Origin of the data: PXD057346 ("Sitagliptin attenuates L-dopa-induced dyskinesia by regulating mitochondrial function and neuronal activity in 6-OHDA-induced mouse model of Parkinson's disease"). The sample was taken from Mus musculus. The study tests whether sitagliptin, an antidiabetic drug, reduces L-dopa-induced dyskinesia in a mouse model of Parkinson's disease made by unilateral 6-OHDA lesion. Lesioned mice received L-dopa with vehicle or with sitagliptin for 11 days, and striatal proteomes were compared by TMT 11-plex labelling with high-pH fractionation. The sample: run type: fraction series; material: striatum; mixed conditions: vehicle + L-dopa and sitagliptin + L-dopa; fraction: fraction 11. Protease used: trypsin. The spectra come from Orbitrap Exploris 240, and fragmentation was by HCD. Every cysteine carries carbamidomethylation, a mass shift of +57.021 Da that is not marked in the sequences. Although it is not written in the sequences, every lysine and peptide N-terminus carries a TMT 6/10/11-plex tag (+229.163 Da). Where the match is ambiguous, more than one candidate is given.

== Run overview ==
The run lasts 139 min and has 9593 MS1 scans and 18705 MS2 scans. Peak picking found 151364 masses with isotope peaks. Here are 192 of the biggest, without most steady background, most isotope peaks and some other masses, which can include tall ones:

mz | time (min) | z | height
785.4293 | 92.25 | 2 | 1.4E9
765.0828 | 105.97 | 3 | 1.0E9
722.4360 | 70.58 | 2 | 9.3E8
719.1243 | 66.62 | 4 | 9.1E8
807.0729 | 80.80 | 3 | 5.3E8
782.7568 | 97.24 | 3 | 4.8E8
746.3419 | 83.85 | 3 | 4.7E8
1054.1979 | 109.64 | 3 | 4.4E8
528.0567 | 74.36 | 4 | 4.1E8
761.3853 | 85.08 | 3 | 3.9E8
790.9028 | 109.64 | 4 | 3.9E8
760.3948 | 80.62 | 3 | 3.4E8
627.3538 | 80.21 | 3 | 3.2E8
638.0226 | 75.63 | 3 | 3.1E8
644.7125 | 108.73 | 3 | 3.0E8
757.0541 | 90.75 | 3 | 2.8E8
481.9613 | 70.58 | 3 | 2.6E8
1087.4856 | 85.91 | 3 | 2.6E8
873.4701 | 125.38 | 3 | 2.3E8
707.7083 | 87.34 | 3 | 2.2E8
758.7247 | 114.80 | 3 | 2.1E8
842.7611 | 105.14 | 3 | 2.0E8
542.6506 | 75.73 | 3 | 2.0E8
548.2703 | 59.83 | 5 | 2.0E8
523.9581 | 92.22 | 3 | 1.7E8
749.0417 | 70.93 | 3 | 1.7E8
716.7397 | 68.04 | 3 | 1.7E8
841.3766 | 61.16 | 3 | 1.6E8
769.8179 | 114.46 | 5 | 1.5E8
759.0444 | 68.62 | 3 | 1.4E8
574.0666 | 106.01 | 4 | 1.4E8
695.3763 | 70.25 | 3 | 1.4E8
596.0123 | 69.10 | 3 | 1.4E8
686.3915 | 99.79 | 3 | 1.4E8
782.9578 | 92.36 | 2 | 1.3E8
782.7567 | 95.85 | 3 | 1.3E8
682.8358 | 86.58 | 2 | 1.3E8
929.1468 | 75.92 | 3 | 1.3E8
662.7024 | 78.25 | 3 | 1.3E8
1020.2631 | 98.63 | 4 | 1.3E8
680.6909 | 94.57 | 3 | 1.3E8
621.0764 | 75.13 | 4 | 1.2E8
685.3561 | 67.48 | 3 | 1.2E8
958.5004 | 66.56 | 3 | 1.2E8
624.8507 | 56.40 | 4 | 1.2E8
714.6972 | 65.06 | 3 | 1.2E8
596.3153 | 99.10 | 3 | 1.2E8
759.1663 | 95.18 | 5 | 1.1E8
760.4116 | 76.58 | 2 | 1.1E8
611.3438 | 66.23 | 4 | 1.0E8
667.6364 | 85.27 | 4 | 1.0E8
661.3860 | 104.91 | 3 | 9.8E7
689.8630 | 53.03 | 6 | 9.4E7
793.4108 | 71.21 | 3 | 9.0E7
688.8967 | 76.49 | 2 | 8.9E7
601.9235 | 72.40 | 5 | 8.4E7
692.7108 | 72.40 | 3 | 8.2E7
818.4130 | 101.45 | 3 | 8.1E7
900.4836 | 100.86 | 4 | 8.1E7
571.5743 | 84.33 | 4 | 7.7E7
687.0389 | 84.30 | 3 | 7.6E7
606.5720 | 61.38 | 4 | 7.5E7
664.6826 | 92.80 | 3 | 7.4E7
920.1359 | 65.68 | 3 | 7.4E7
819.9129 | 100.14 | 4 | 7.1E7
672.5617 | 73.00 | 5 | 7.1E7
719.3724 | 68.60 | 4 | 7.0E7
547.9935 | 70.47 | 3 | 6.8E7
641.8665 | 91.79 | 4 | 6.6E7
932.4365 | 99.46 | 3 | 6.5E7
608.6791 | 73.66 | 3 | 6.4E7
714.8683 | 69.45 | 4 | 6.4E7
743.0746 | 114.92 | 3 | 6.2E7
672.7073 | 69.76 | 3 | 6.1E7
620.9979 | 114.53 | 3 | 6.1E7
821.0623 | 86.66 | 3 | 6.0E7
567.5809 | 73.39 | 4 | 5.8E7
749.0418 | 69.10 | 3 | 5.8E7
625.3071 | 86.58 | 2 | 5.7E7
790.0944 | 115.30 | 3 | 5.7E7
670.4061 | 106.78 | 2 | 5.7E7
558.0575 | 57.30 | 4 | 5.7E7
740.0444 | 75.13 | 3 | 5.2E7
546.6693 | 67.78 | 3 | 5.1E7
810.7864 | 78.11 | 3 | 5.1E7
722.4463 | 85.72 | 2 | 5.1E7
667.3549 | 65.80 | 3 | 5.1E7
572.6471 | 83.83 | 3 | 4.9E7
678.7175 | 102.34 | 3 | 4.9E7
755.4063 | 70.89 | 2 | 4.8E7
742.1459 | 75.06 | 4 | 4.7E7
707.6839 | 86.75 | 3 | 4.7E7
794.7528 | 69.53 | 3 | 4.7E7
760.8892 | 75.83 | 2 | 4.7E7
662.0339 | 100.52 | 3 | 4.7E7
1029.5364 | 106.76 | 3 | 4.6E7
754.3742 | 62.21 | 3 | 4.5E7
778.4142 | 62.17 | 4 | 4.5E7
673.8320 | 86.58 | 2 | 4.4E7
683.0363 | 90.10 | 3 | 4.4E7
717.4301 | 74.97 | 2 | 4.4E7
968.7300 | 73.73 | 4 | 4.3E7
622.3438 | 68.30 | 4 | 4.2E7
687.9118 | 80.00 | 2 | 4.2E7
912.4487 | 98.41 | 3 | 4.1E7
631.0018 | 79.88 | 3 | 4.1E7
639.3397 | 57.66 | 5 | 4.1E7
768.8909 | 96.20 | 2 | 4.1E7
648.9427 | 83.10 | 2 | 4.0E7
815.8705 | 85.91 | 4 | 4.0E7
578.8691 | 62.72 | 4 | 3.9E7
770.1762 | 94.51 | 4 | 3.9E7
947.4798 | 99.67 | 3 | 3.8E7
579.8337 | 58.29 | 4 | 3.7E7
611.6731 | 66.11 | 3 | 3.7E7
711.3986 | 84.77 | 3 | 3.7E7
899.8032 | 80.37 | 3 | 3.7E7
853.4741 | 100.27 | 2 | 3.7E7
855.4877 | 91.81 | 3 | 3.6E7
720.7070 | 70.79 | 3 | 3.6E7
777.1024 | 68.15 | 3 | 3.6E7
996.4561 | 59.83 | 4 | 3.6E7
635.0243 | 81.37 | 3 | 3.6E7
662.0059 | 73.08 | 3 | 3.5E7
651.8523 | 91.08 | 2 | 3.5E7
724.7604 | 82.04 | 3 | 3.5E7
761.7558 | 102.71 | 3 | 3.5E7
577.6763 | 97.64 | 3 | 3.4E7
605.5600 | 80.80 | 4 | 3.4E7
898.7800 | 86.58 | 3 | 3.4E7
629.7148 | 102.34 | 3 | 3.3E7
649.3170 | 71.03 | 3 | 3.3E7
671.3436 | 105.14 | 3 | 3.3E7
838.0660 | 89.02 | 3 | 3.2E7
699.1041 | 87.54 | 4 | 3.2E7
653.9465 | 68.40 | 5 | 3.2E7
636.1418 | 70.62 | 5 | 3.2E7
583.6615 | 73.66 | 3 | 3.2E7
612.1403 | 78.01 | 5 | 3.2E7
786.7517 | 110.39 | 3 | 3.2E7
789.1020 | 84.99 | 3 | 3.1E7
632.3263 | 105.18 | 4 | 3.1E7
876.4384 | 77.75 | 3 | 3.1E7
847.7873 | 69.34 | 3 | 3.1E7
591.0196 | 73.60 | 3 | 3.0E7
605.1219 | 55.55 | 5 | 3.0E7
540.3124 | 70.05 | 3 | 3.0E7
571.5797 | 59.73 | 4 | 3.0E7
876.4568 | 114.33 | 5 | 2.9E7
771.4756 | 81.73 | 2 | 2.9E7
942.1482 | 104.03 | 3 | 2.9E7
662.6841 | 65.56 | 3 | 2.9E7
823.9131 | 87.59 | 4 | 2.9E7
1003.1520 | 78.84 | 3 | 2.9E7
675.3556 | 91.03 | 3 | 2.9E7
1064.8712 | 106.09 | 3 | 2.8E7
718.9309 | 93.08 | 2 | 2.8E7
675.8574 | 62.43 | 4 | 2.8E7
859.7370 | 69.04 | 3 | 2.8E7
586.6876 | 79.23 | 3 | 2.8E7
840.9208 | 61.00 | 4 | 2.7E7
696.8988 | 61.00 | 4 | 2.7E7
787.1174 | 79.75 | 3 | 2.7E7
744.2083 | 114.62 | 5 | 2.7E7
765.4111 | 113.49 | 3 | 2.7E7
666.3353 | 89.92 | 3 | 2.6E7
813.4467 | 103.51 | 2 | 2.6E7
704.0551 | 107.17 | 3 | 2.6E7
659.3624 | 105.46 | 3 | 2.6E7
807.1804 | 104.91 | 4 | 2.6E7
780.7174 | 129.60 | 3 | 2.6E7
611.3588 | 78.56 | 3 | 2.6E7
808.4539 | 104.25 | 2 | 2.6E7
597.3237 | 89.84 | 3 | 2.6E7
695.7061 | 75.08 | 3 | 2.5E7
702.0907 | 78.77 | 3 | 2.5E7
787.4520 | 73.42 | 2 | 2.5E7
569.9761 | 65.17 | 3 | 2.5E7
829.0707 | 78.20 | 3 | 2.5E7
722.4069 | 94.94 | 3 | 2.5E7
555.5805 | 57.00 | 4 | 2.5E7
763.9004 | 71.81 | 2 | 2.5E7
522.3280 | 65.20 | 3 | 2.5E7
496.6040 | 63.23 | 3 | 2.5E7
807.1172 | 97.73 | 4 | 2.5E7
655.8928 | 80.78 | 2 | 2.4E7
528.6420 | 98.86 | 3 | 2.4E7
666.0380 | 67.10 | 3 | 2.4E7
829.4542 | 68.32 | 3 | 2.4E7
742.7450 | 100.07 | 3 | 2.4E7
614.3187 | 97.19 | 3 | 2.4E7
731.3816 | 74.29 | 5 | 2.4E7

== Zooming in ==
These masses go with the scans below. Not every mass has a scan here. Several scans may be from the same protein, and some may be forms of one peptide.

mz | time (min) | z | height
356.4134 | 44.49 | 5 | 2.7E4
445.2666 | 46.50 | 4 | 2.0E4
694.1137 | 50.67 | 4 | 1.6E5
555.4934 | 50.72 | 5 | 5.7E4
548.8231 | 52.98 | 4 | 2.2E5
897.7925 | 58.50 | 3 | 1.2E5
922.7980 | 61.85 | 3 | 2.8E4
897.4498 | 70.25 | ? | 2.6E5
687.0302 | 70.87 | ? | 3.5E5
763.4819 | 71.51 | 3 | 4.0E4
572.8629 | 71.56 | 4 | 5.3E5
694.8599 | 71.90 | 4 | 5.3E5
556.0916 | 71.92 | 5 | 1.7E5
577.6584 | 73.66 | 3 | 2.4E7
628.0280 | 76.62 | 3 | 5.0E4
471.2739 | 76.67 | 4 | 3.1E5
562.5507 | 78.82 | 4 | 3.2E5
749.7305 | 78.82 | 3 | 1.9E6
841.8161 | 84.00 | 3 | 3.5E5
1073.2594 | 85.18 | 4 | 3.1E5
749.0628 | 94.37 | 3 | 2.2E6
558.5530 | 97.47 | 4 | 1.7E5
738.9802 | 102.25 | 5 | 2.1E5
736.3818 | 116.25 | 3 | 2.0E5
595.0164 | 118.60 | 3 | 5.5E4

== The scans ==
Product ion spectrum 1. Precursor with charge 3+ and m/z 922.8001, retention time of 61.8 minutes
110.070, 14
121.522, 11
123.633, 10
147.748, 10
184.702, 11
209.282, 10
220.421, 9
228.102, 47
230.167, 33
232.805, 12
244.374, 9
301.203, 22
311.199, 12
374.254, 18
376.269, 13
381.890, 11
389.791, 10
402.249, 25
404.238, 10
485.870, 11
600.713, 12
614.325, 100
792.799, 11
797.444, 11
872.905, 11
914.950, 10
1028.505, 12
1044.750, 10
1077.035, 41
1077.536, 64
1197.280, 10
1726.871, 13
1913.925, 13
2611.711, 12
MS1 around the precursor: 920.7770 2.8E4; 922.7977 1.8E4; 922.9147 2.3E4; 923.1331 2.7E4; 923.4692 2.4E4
Assignments: 614.325 b4; 1077.536 y16^2 iso1; 1077.035 y16^2; 230.167 intact tag; 402.249 b2; 301.203 b1; 374.254 a2; 376.269 y1; 1028.505 y15^2
Best hit: ATPDPPNPSGQCPICRWNLK - 0.90

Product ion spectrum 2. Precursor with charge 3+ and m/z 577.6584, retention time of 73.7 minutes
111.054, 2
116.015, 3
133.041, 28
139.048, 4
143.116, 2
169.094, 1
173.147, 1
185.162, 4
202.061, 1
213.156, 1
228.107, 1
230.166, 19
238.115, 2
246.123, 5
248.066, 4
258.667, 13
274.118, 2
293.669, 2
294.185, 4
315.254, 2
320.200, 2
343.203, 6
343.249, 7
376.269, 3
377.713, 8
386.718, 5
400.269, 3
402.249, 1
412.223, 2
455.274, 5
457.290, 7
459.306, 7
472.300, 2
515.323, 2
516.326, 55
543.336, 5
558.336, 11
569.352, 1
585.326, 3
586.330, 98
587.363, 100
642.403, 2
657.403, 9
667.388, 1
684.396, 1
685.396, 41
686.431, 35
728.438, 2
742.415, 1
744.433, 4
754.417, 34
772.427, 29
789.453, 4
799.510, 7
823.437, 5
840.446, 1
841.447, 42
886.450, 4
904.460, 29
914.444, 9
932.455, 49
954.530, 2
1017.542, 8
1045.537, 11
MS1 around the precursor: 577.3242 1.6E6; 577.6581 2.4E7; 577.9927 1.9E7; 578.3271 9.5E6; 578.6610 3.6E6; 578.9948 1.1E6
Assignments: 587.363 y4; 586.330 b4; 516.326 y3; 932.455 b7; 685.396 b5; 686.431 y5; 754.417 b6-H2O; 904.460 a7; 772.427 b6; 133.041 C(cam) immonium; 230.166 intact tag; 258.667 y3^2; 1045.537 b8; 558.336 a4; 657.403 a5; 914.444 b7-H2O; 1017.542 a8; 457.290 b3; 799.510 y6; 459.306 y2; 343.249 b1; 246.123 int(CL-CO); 248.066 int(SC); 185.162 int(LV-CO); 744.433 a6; 294.185 y4^2; 400.269 b2; 376.269 y1; 274.118 int(CL); 315.254 a1; 213.156 int(LV); 667.388 b5-H2O; 569.352 y4-H2O
Best hit: LGGEVSCLVAGT(-h2o)K - 0.90

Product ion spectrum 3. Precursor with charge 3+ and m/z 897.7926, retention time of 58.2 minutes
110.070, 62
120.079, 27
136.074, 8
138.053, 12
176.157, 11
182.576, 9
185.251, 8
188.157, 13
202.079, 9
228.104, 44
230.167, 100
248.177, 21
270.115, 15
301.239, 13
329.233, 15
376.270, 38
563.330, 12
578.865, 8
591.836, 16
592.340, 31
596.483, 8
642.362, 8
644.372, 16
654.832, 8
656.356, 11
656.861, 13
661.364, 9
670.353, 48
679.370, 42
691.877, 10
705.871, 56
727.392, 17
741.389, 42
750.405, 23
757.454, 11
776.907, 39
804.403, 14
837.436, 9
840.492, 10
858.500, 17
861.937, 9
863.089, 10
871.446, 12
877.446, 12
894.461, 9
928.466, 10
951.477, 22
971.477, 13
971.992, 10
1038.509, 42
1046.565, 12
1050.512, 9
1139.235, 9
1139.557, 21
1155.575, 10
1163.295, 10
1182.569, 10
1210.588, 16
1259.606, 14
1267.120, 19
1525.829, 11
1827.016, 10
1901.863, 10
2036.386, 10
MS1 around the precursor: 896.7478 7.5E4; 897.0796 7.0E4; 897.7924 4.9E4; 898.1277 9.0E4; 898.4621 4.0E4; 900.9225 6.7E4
Assignments: 230.167 intact tag; 705.871 b11^2; 670.353 b10^2; 1038.509 y9; 741.389 b12^2; 679.370 y4; 776.907 b13^2; 376.270 y1; 592.340 y3; 120.079 F immonium; 750.405 y5; 951.477 y8; 1139.557 y10; 1210.588 y11; 329.233 b1; 301.239 a1; 971.477 b18^2; 563.330 b3; 1046.565 b8-NH3; 837.436 y6; 894.461 y7; 1050.512 b20^2; 861.937 b15-H2O^2; 661.364 y4-H2O; 202.079 int(SGG)
Best hit: VFSVRGTSFEAAATSGGSASSEK - 0.99

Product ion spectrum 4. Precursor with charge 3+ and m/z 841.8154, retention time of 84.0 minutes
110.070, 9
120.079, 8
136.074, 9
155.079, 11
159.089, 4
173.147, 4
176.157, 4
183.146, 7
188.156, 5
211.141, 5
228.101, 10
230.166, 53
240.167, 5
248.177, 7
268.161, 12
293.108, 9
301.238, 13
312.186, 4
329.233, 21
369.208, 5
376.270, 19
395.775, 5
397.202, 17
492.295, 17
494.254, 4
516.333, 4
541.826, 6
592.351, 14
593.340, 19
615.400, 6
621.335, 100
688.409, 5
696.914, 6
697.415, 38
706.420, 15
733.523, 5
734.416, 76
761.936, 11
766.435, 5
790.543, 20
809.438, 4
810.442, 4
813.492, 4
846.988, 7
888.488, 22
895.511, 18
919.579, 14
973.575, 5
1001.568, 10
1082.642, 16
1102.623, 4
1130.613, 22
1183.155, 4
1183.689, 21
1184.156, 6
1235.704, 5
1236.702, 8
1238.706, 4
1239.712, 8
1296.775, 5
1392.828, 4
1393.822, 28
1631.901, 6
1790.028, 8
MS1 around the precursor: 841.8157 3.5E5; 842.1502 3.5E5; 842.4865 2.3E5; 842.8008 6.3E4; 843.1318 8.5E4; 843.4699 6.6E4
Assignments: 621.335 b3; 734.416 b4; 230.166 intact tag; 697.415 y8^2; 1393.822 y8; 1130.613 b8; 888.488 b6; 1183.689 y6; 329.233 b1; 790.543 y3; 376.270 y1; 593.340 a3; 895.511 y12^2; 492.295 b2; 397.202 int(EIPG); 1082.642 y5; 706.420 a4; 919.579 y4; 592.351 y6^2; 301.238 a1; 268.161 int(IPG); 155.079 int(PG); 761.936 y9^2; 1001.568 b7; 136.074 Y immonium; 293.108 int(YE); 1790.028 y12; 183.146 int(IP-CO); 846.988 y11^2; 541.826 y5^2; 733.523 y2; 1296.775 y7; 688.409 y8-H2O^2; 973.575 a7; 395.775 y3^2; 211.141 int(IP); 312.186 int(PIT); 494.254 int(PGLEP); 1102.623 a8
Best hit: VYEIPGLEPITYEGKK - 0.99

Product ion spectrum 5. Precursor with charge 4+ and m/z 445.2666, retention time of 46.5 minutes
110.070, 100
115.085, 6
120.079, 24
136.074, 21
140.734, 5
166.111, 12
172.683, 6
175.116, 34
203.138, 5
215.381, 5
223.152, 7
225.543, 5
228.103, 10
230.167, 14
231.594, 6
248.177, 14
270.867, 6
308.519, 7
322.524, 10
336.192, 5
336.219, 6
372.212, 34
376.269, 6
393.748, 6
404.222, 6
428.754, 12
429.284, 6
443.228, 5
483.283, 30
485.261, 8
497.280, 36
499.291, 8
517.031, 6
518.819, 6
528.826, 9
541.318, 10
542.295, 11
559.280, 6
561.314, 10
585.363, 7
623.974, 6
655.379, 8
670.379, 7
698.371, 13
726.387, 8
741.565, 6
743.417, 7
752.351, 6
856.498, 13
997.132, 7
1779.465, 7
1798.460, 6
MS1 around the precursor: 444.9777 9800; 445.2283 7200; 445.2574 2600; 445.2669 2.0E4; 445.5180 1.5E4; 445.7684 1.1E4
Assignments: 110.070 H immonium; 497.280 b6^2; 372.212 b4^2; 175.116 y1; 483.283 b10^3; 230.167 intact tag; 856.498 b5; 166.111 y2^2; 428.754 b5^2; 542.295 y4-NH3; 541.318 y4-H2O; 726.387 b4-NH3; 655.379 y5-NH3; 743.417 b4; 443.228 y3-NH3
Best hit: RIEDLHLLVERR - 0.90

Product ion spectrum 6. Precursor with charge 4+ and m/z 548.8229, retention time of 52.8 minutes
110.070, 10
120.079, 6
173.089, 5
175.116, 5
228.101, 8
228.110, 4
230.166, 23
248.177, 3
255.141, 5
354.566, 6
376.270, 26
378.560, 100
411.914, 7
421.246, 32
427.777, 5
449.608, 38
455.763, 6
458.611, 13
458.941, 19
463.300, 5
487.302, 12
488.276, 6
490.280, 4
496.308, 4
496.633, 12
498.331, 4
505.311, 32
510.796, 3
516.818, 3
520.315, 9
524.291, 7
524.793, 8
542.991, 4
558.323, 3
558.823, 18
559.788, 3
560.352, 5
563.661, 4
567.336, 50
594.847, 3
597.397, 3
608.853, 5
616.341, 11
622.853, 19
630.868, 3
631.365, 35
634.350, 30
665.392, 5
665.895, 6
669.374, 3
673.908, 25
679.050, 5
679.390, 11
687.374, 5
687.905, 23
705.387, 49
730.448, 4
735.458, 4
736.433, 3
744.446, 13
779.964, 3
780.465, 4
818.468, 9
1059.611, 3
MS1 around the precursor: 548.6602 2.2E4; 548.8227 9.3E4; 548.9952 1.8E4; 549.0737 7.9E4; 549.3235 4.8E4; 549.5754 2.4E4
Assignments: 378.560 b5^3; 567.336 b5^2; 705.387 y4; 631.365 b6^2; 505.311 y2; 421.246 b6^3; 634.350 y3; 376.270 y1; 230.166 intact tag; 687.905 b7^2; 458.941 b7^3; 622.853 b6-NH3^2; 558.823 b5-NH3^2; 744.446 b8^2; 487.302 y2-H2O; 496.633 b8^3; 616.341 y3-H2O; 679.390 b7-NH3^2; 818.468 y5; 520.315 b9^3; 120.079 F immonium; 427.777 b3-NH3^2; 687.374 y4-H2O; 780.465 b9^2 iso1; 496.308 b2-H2O; 779.964 b9^2; 1059.611 y7
Best hit: QRKFDQLLAEEK - 0.99

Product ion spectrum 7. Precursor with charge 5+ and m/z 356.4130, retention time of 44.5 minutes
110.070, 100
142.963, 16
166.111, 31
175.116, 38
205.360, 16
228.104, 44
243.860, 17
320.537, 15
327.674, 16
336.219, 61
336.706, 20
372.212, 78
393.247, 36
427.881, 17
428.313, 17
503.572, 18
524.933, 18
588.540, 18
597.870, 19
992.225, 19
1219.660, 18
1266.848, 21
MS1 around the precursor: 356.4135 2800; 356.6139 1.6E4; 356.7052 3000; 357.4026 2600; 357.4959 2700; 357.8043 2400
The same neutral mass as scan 5, in a different charge state, but 2 min earlier. Recurring here: that scan's b4^2, y1 and y2^2.
Assignments: 110.070 H immonium; 372.212 b4^2; 175.116 y1; 393.247 y6^2; 166.111 y2^2; 336.706 y5^2
Best hit: RIEDLHLLVERR - 0.90

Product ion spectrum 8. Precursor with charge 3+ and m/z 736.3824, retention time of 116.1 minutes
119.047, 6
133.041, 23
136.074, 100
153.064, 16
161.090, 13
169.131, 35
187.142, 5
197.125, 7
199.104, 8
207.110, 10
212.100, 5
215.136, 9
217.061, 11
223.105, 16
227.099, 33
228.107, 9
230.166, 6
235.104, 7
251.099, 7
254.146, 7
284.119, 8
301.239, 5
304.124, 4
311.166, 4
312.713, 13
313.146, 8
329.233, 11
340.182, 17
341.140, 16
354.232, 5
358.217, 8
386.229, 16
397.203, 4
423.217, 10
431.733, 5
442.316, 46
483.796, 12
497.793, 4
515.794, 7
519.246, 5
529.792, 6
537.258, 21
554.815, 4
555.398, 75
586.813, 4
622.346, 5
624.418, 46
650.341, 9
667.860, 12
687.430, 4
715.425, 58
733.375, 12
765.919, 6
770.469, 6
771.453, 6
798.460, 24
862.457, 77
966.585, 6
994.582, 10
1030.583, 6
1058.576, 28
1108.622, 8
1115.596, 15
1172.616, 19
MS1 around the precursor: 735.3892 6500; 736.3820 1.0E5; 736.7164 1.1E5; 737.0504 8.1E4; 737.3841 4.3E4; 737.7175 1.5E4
Assignments: none made
Best hit: no confident match

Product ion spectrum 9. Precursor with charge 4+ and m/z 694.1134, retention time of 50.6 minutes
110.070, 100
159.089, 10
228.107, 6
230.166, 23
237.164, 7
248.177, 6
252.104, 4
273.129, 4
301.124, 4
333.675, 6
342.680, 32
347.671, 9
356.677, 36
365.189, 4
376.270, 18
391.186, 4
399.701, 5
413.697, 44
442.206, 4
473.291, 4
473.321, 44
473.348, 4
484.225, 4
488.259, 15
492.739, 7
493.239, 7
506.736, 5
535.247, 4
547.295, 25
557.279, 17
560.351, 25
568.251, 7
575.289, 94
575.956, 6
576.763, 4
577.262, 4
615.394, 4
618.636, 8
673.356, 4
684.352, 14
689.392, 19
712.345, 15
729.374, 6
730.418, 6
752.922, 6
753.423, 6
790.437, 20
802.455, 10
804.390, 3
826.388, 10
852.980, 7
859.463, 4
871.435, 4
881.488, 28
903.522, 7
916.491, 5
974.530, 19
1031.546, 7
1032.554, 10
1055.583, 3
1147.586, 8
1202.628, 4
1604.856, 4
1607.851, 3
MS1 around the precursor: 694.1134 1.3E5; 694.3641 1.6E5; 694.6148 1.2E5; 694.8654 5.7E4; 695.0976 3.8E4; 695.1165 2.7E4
Assignments: 110.070 H immonium; 575.289 b5; 473.321 y2; 413.697 b7^2; 356.677 b6^2; 881.488 y12^2; 547.295 a5; 560.351 y3; 230.166 intact tag; 790.437 y5; 689.392 y4; 974.530 y13^2; 376.270 y1; 557.279 b5-H2O; 712.345 b6; 488.259 b4; 684.352 a6; 826.388 b7; 802.455 y10^2; 1032.554 y7; 159.089 W immonium; 347.671 b6-H2O^2; 1147.586 y8; 903.522 y6; 1031.546 y14^2; 237.164 y2^2; 852.980 y11^2; 753.423 y9^2 iso1; 752.922 y9^2; 506.736 b8^2; 577.262 b10-H2O^2 iso1; 576.763 b10-H2O^2; 615.394 int(GTVK); 301.124 int(NW); 871.435 b13^2; 273.129 int(NW-CO); 252.104 int(HN); 535.247 b9^2
Best hit: GGSGSHNWGTVKDELTESPK - 0.99

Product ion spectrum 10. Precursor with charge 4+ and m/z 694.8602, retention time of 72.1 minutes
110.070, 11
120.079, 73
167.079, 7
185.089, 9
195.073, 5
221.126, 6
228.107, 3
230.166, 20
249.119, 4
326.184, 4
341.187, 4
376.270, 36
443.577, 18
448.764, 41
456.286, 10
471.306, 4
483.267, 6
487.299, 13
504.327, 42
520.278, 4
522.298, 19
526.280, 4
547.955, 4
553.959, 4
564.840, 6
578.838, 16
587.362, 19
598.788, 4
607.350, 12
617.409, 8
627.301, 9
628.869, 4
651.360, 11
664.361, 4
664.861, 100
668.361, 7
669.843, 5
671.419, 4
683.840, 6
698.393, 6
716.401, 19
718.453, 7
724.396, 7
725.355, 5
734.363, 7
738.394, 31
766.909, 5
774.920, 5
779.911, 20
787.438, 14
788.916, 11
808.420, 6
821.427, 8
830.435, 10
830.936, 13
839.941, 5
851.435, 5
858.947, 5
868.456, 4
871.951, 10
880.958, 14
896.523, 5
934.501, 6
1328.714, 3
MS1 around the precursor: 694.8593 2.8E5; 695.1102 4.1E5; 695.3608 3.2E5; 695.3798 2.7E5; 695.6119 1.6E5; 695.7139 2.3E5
Assignments: 664.861 b8^2; 120.079 F immonium; 504.327 y2; 448.764 b4^2; 376.270 y1; 738.394 b9^2; 779.911 b10-H2O^2; 230.166 intact tag; 716.401 y4-CH4SO; 522.298 b5^2; 587.362 y3-CH4SO; 443.577 b8^3; 578.838 b6^2; 880.958 b12-H2O^2; 787.438 y5-CH4SO; 487.299 y2-NH3; 830.936 b11-H2O^2 iso1; 607.350 b7^2; 788.916 b10^2; 110.070 H immonium; 651.360 y3; 830.435 b11-H2O^2; 934.501 y6-CH4SO; 221.126 int(FT-CO); 851.435 y5; 896.523 b4; 249.119 int(FT); 526.280 b10^3; 326.184 y3^2; 1328.714 b8
Best hit: GKHDFIGDFTTTFAEM(ox)QK - 0.99

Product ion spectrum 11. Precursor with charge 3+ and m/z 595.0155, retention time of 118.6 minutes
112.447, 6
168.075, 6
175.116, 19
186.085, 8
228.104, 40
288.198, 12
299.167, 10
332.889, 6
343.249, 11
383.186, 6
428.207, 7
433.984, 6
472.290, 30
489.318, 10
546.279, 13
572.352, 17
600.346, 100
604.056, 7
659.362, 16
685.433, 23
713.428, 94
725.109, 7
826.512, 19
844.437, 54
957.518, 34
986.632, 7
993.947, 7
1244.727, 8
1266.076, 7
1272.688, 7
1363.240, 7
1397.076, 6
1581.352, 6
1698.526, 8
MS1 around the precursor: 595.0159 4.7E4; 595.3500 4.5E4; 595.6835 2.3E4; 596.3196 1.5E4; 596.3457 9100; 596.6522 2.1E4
Assignments: 600.346 b3; 713.428 b4; 844.437 y7; 957.518 y8; 472.290 b2; 685.433 a4; 175.116 y1; 826.512 b5; 572.352 a3; 659.362 y5; 546.279 y4; 288.198 y2; 343.249 b1; 299.167 int(LGQ); 186.085 int(GQ); 428.207 int(GQLE)
Best hit: LEQLILGQLEELR - 0.99

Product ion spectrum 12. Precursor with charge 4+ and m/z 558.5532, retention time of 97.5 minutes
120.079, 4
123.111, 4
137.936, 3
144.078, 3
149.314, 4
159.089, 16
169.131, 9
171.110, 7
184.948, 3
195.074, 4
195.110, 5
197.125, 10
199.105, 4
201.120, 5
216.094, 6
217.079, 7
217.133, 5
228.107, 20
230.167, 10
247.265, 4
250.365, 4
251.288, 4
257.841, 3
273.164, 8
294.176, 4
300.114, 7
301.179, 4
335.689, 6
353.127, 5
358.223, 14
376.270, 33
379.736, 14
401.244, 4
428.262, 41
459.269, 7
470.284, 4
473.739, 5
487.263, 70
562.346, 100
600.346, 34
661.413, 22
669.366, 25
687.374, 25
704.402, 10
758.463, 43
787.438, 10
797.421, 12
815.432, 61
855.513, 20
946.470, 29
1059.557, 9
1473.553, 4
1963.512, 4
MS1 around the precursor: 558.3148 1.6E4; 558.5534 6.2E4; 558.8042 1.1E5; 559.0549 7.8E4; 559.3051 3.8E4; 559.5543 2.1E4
Assignments: 562.346 y2; 487.263 b2; 815.432 b5; 758.463 y4; 428.262 y5^2; 600.346 b3; 376.270 y1; 946.470 b6; 669.366 b4-H2O; 687.374 b4; 661.413 y3; 855.513 y5; 159.089 W immonium; 379.736 y4^2; 358.223 b1; 797.421 b5-H2O; 197.125 int(PV); 787.438 a5; 230.167 intact tag; 169.131 int(PV-CO); 1059.557 b7; 273.164 y2-NH3^2; 459.269 a2; 171.110 int(TP-CO); 217.079 int(SE); 216.094 int(SQ); 195.110 int(PP); 201.120 int(LS); 294.176 int(PPV); 199.105 int(TP)
Best hit: QELSQMLSETPPVWK - 0.99

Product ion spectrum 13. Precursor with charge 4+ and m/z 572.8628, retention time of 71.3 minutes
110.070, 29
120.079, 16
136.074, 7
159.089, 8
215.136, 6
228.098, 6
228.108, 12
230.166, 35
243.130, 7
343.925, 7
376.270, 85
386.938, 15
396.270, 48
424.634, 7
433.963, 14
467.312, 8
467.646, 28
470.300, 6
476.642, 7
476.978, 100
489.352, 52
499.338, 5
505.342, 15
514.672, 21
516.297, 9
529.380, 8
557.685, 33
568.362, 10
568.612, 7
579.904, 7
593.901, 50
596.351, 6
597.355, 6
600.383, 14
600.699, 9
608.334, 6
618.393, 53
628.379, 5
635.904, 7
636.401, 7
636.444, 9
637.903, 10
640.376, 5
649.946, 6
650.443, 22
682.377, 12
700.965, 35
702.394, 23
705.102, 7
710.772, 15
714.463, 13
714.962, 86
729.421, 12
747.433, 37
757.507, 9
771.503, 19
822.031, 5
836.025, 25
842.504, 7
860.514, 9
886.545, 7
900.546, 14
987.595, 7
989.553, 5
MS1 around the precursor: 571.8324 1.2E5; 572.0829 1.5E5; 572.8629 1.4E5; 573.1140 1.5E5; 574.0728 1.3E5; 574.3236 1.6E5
Assignments: 476.978 b6^3; 714.962 b6^2; 376.270 y1; 618.393 y3; 489.352 y2; 593.901 b4^2; 396.270 b4^3; 747.433 y4; 230.166 intact tag; 557.685 b8^3; 836.025 b8^2; 650.443 b5^2; 514.672 b7^3; 771.503 b7^2; 600.383 y3-H2O; 900.546 b9^2; 433.963 b5^3; 729.421 y4-H2O; 568.362 parent-H2O^4; 860.514 y5; 600.699 b9^3; 529.380 b3^2; 243.130 int(LE); 842.504 y5-H2O; 568.612 parent-H2O^4 iso1; 215.136 int(LE-CO); 989.553 y6
Best hit: KKLELELEELK - 0.99

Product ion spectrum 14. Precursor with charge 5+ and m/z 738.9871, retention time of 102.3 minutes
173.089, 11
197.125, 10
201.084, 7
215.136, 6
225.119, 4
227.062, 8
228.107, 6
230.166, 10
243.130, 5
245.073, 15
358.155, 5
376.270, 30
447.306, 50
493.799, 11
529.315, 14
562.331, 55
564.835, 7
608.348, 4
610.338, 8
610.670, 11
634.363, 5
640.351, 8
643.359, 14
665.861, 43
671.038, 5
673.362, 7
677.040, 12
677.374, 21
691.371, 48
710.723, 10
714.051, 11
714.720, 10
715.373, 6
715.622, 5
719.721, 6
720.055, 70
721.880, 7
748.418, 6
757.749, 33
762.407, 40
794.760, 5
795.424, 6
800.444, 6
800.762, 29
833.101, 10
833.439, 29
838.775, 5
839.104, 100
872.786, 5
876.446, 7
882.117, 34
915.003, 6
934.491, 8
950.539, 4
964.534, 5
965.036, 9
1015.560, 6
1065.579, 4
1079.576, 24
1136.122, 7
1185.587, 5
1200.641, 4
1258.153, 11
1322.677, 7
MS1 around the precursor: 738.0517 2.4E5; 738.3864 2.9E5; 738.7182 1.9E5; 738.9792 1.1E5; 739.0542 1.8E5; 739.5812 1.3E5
Assignments: 839.104 b19^3; 720.055 b16^3; 562.331 y3; 447.306 y2; 691.371 y4; 665.861 b9^2; 762.407 y5; 882.117 b20^3; 757.749 b17^3; 376.270 y1; 800.762 b18^3; 833.439 y6; 1079.576 b16^2; 677.374 b15^3 iso1; 245.073 int(ED); 643.359 b14^3; 529.315 b6^2; 677.040 b15^3; 1258.153 b19^2; 610.670 b13^3 iso1; 493.799 b5^2; 173.089 int(TA); 197.125 int(LT-H2O); 230.166 intact tag; 965.036 b14^2 iso1; 610.338 b13^3; 934.491 y7; 227.062 int(ED-H2O); 201.084 int(AE); 1136.122 b17^2; 564.835 b7^2; 1322.677 b20^2; 673.362 y4-H2O; 215.136 int(LT); 915.003 b13^2; 800.444 b11^2; 243.130 int(EL); 358.155 int(LED); 964.534 b14^2; 1200.641 b18^2; 225.119 int(EL-H2O); 608.348 b8^2
Best hit: KAAEQAASDLRTQVTELEDELTAAEDAK - 0.99

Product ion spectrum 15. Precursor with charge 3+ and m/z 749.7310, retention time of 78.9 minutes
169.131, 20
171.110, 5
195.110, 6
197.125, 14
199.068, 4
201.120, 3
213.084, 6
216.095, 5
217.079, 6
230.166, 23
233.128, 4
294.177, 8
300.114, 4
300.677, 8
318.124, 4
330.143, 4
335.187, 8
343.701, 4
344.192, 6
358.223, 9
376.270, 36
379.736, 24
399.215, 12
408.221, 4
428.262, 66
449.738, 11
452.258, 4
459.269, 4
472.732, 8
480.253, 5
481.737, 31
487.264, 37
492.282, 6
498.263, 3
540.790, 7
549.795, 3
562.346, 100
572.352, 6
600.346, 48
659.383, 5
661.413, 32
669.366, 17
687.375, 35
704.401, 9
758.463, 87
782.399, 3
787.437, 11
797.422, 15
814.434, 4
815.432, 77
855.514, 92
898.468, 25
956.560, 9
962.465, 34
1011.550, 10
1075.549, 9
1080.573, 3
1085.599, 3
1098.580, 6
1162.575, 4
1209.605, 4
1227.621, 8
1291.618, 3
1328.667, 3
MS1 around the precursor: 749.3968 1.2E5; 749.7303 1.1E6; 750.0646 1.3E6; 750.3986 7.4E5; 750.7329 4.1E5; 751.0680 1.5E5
Relative to scan 12, the neutral mass is about 15.99 Da heavier. Recurring here: scan 12's b5, y1, y2, y3, y4, y4^2, y5 and y5^2. Moved by the same mass: that scan's b6 to 962.465, b7 to 1075.549.
Assignments: 562.346 y2; 855.514 y5; 758.463 y4; 815.432 b5; 428.262 y5^2; 600.346 b3; 487.264 b2; 376.270 y1; 687.375 b4; 962.465 b6; 661.413 y3; 898.468 b6-CH4SO; 379.736 y4^2; 230.166 intact tag; 169.131 int(PV-CO); 669.366 b4-H2O; 797.422 b5-H2O; 197.125 int(PV); 787.437 a5; 1011.550 b7-CH4SO; 358.223 b1; 956.560 y6; 1075.549 b7; 294.177 int(PPV); 1227.621 b9-CH4SO; 572.352 a3; 195.110 int(PP); 1098.580 b8-CH4SO; 217.079 int(SE); 216.095 int(SQ); 659.383 a4; 480.253 int(PPVW); 318.124 int(SET); 459.269 a2; 199.068 int(SE-H2O); 300.114 int(SET-H2O); 1162.575 b8; 1291.618 b9; 201.120 int(LS); 1328.667 b10-CH4SO; 1085.599 y7
Best hit: QELSQM(ox)LSETPPVWK - 0.99

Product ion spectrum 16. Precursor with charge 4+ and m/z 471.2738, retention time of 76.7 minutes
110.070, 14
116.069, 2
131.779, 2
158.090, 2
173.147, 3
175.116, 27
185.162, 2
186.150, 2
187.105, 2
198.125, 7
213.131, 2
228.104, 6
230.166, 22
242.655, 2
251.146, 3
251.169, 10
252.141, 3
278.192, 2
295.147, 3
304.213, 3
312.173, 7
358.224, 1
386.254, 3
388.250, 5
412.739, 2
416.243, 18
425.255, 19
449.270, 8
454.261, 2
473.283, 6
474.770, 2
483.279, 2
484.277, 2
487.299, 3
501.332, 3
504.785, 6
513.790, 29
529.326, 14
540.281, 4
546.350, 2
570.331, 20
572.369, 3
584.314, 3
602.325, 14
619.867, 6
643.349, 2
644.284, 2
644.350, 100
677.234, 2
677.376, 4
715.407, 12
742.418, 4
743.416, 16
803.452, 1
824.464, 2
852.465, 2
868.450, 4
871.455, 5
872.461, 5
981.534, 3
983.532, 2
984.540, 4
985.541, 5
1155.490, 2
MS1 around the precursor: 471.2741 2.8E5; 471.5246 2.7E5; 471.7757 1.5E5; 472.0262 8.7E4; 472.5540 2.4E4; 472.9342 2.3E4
Assignments: 644.350 b3; 513.790 y6^2; 175.116 y1; 230.166 intact tag; 570.331 y7^2; 425.255 y3; 416.243 b1; 743.416 b4; 529.326 b2; 602.325 int(EKD); 110.070 H immonium; 715.407 int(IEKD); 449.270 y5^2; 312.173 y2; 473.283 int(KD); 504.785 y6-H2O^2; 619.867 y8^2; 985.541 b6; 388.250 a1; 540.281 y4; 677.376 y9^2; 584.314 int(EKD-H2O); 487.299 int(EK); 295.147 y2-NH3; 501.332 a2; 251.146 int(LH); 213.131 y3^2; 158.090 y1-NH3
Best hit: WLDVIEKDLHR - 0.99

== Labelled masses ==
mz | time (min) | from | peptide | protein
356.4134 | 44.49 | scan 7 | RIEDLHLLVERR | Enpp2
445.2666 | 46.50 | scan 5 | RIEDLHLLVERR | Enpp2
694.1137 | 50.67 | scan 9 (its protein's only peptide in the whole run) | GGSGSHNWGTVKDELTESPK | Serbp1 (rests on one peptide)
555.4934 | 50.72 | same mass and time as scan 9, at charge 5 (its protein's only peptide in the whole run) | GGSGSHNWGTVKDELTESPK | Serbp1 (rests on one peptide)
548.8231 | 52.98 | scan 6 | QRKFDQLLAEEK | Myh14
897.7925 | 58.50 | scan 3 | VFSVRGTSFEAAATSGGSASSEK | Etfa
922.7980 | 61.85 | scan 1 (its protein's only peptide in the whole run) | ATPDPPNPSGQCPICRWNLK | Mrps18a (rests on one peptide)
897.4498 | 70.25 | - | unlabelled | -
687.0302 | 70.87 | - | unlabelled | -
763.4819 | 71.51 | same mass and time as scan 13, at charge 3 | KKLELELEELK | Myh14
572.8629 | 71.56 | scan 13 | KKLELELEELK | Myh14
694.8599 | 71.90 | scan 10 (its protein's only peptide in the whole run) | GKHDFIGDFTTTFAEM(ox)QK | Cpne7 (rests on one peptide)
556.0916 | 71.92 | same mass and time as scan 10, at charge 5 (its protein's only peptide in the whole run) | GKHDFIGDFTTTFAEM(ox)QK | Cpne7 (rests on one peptide)
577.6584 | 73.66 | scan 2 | LGGEVSCLVAGT(-h2o)K | Etfa
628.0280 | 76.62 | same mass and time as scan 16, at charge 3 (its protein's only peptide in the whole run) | WLDVIEKDLHR | Tbc1d10b (rests on one peptide)
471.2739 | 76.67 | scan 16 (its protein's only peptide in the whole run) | WLDVIEKDLHR | Tbc1d10b (rests on one peptide)
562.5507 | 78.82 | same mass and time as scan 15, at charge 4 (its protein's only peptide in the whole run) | QELSQM(ox)LSETPPVWK | Micu3 (rests on one peptide)
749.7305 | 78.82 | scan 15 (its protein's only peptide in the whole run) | QELSQM(ox)LSETPPVWK | Micu3 (rests on one peptide)
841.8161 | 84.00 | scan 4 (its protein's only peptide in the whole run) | VYEIPGLEPITYEGKK | Mrpl37 (rests on one peptide)
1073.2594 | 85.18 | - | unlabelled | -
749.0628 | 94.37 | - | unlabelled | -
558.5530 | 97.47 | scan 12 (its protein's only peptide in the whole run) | QELSQMLSETPPVWK | Micu3 (rests on one peptide)
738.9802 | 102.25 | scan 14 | KAAEQAASDLRTQVTELEDELTAAEDAK | Myh14
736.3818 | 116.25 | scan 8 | unlabelled | -
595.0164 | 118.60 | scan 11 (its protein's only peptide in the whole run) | LEQLILGQLEELR | Kifc2 (rests on one peptide)

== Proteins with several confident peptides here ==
- Scans 2 and 3: 2 peptides of Electron transfer flavoprotein subunit alpha, mitochondrial (Etfa, Q99LC5). These scans cover residues 47-59 and 165-187 of its 333 residues.
- Scans 6, 13 and 14: 3 peptides of Myosin-14 (Myh14, Q6URW6). These scans cover residues 1471-1482, 1556-1583 and 1641-1651 of its 2000 residues.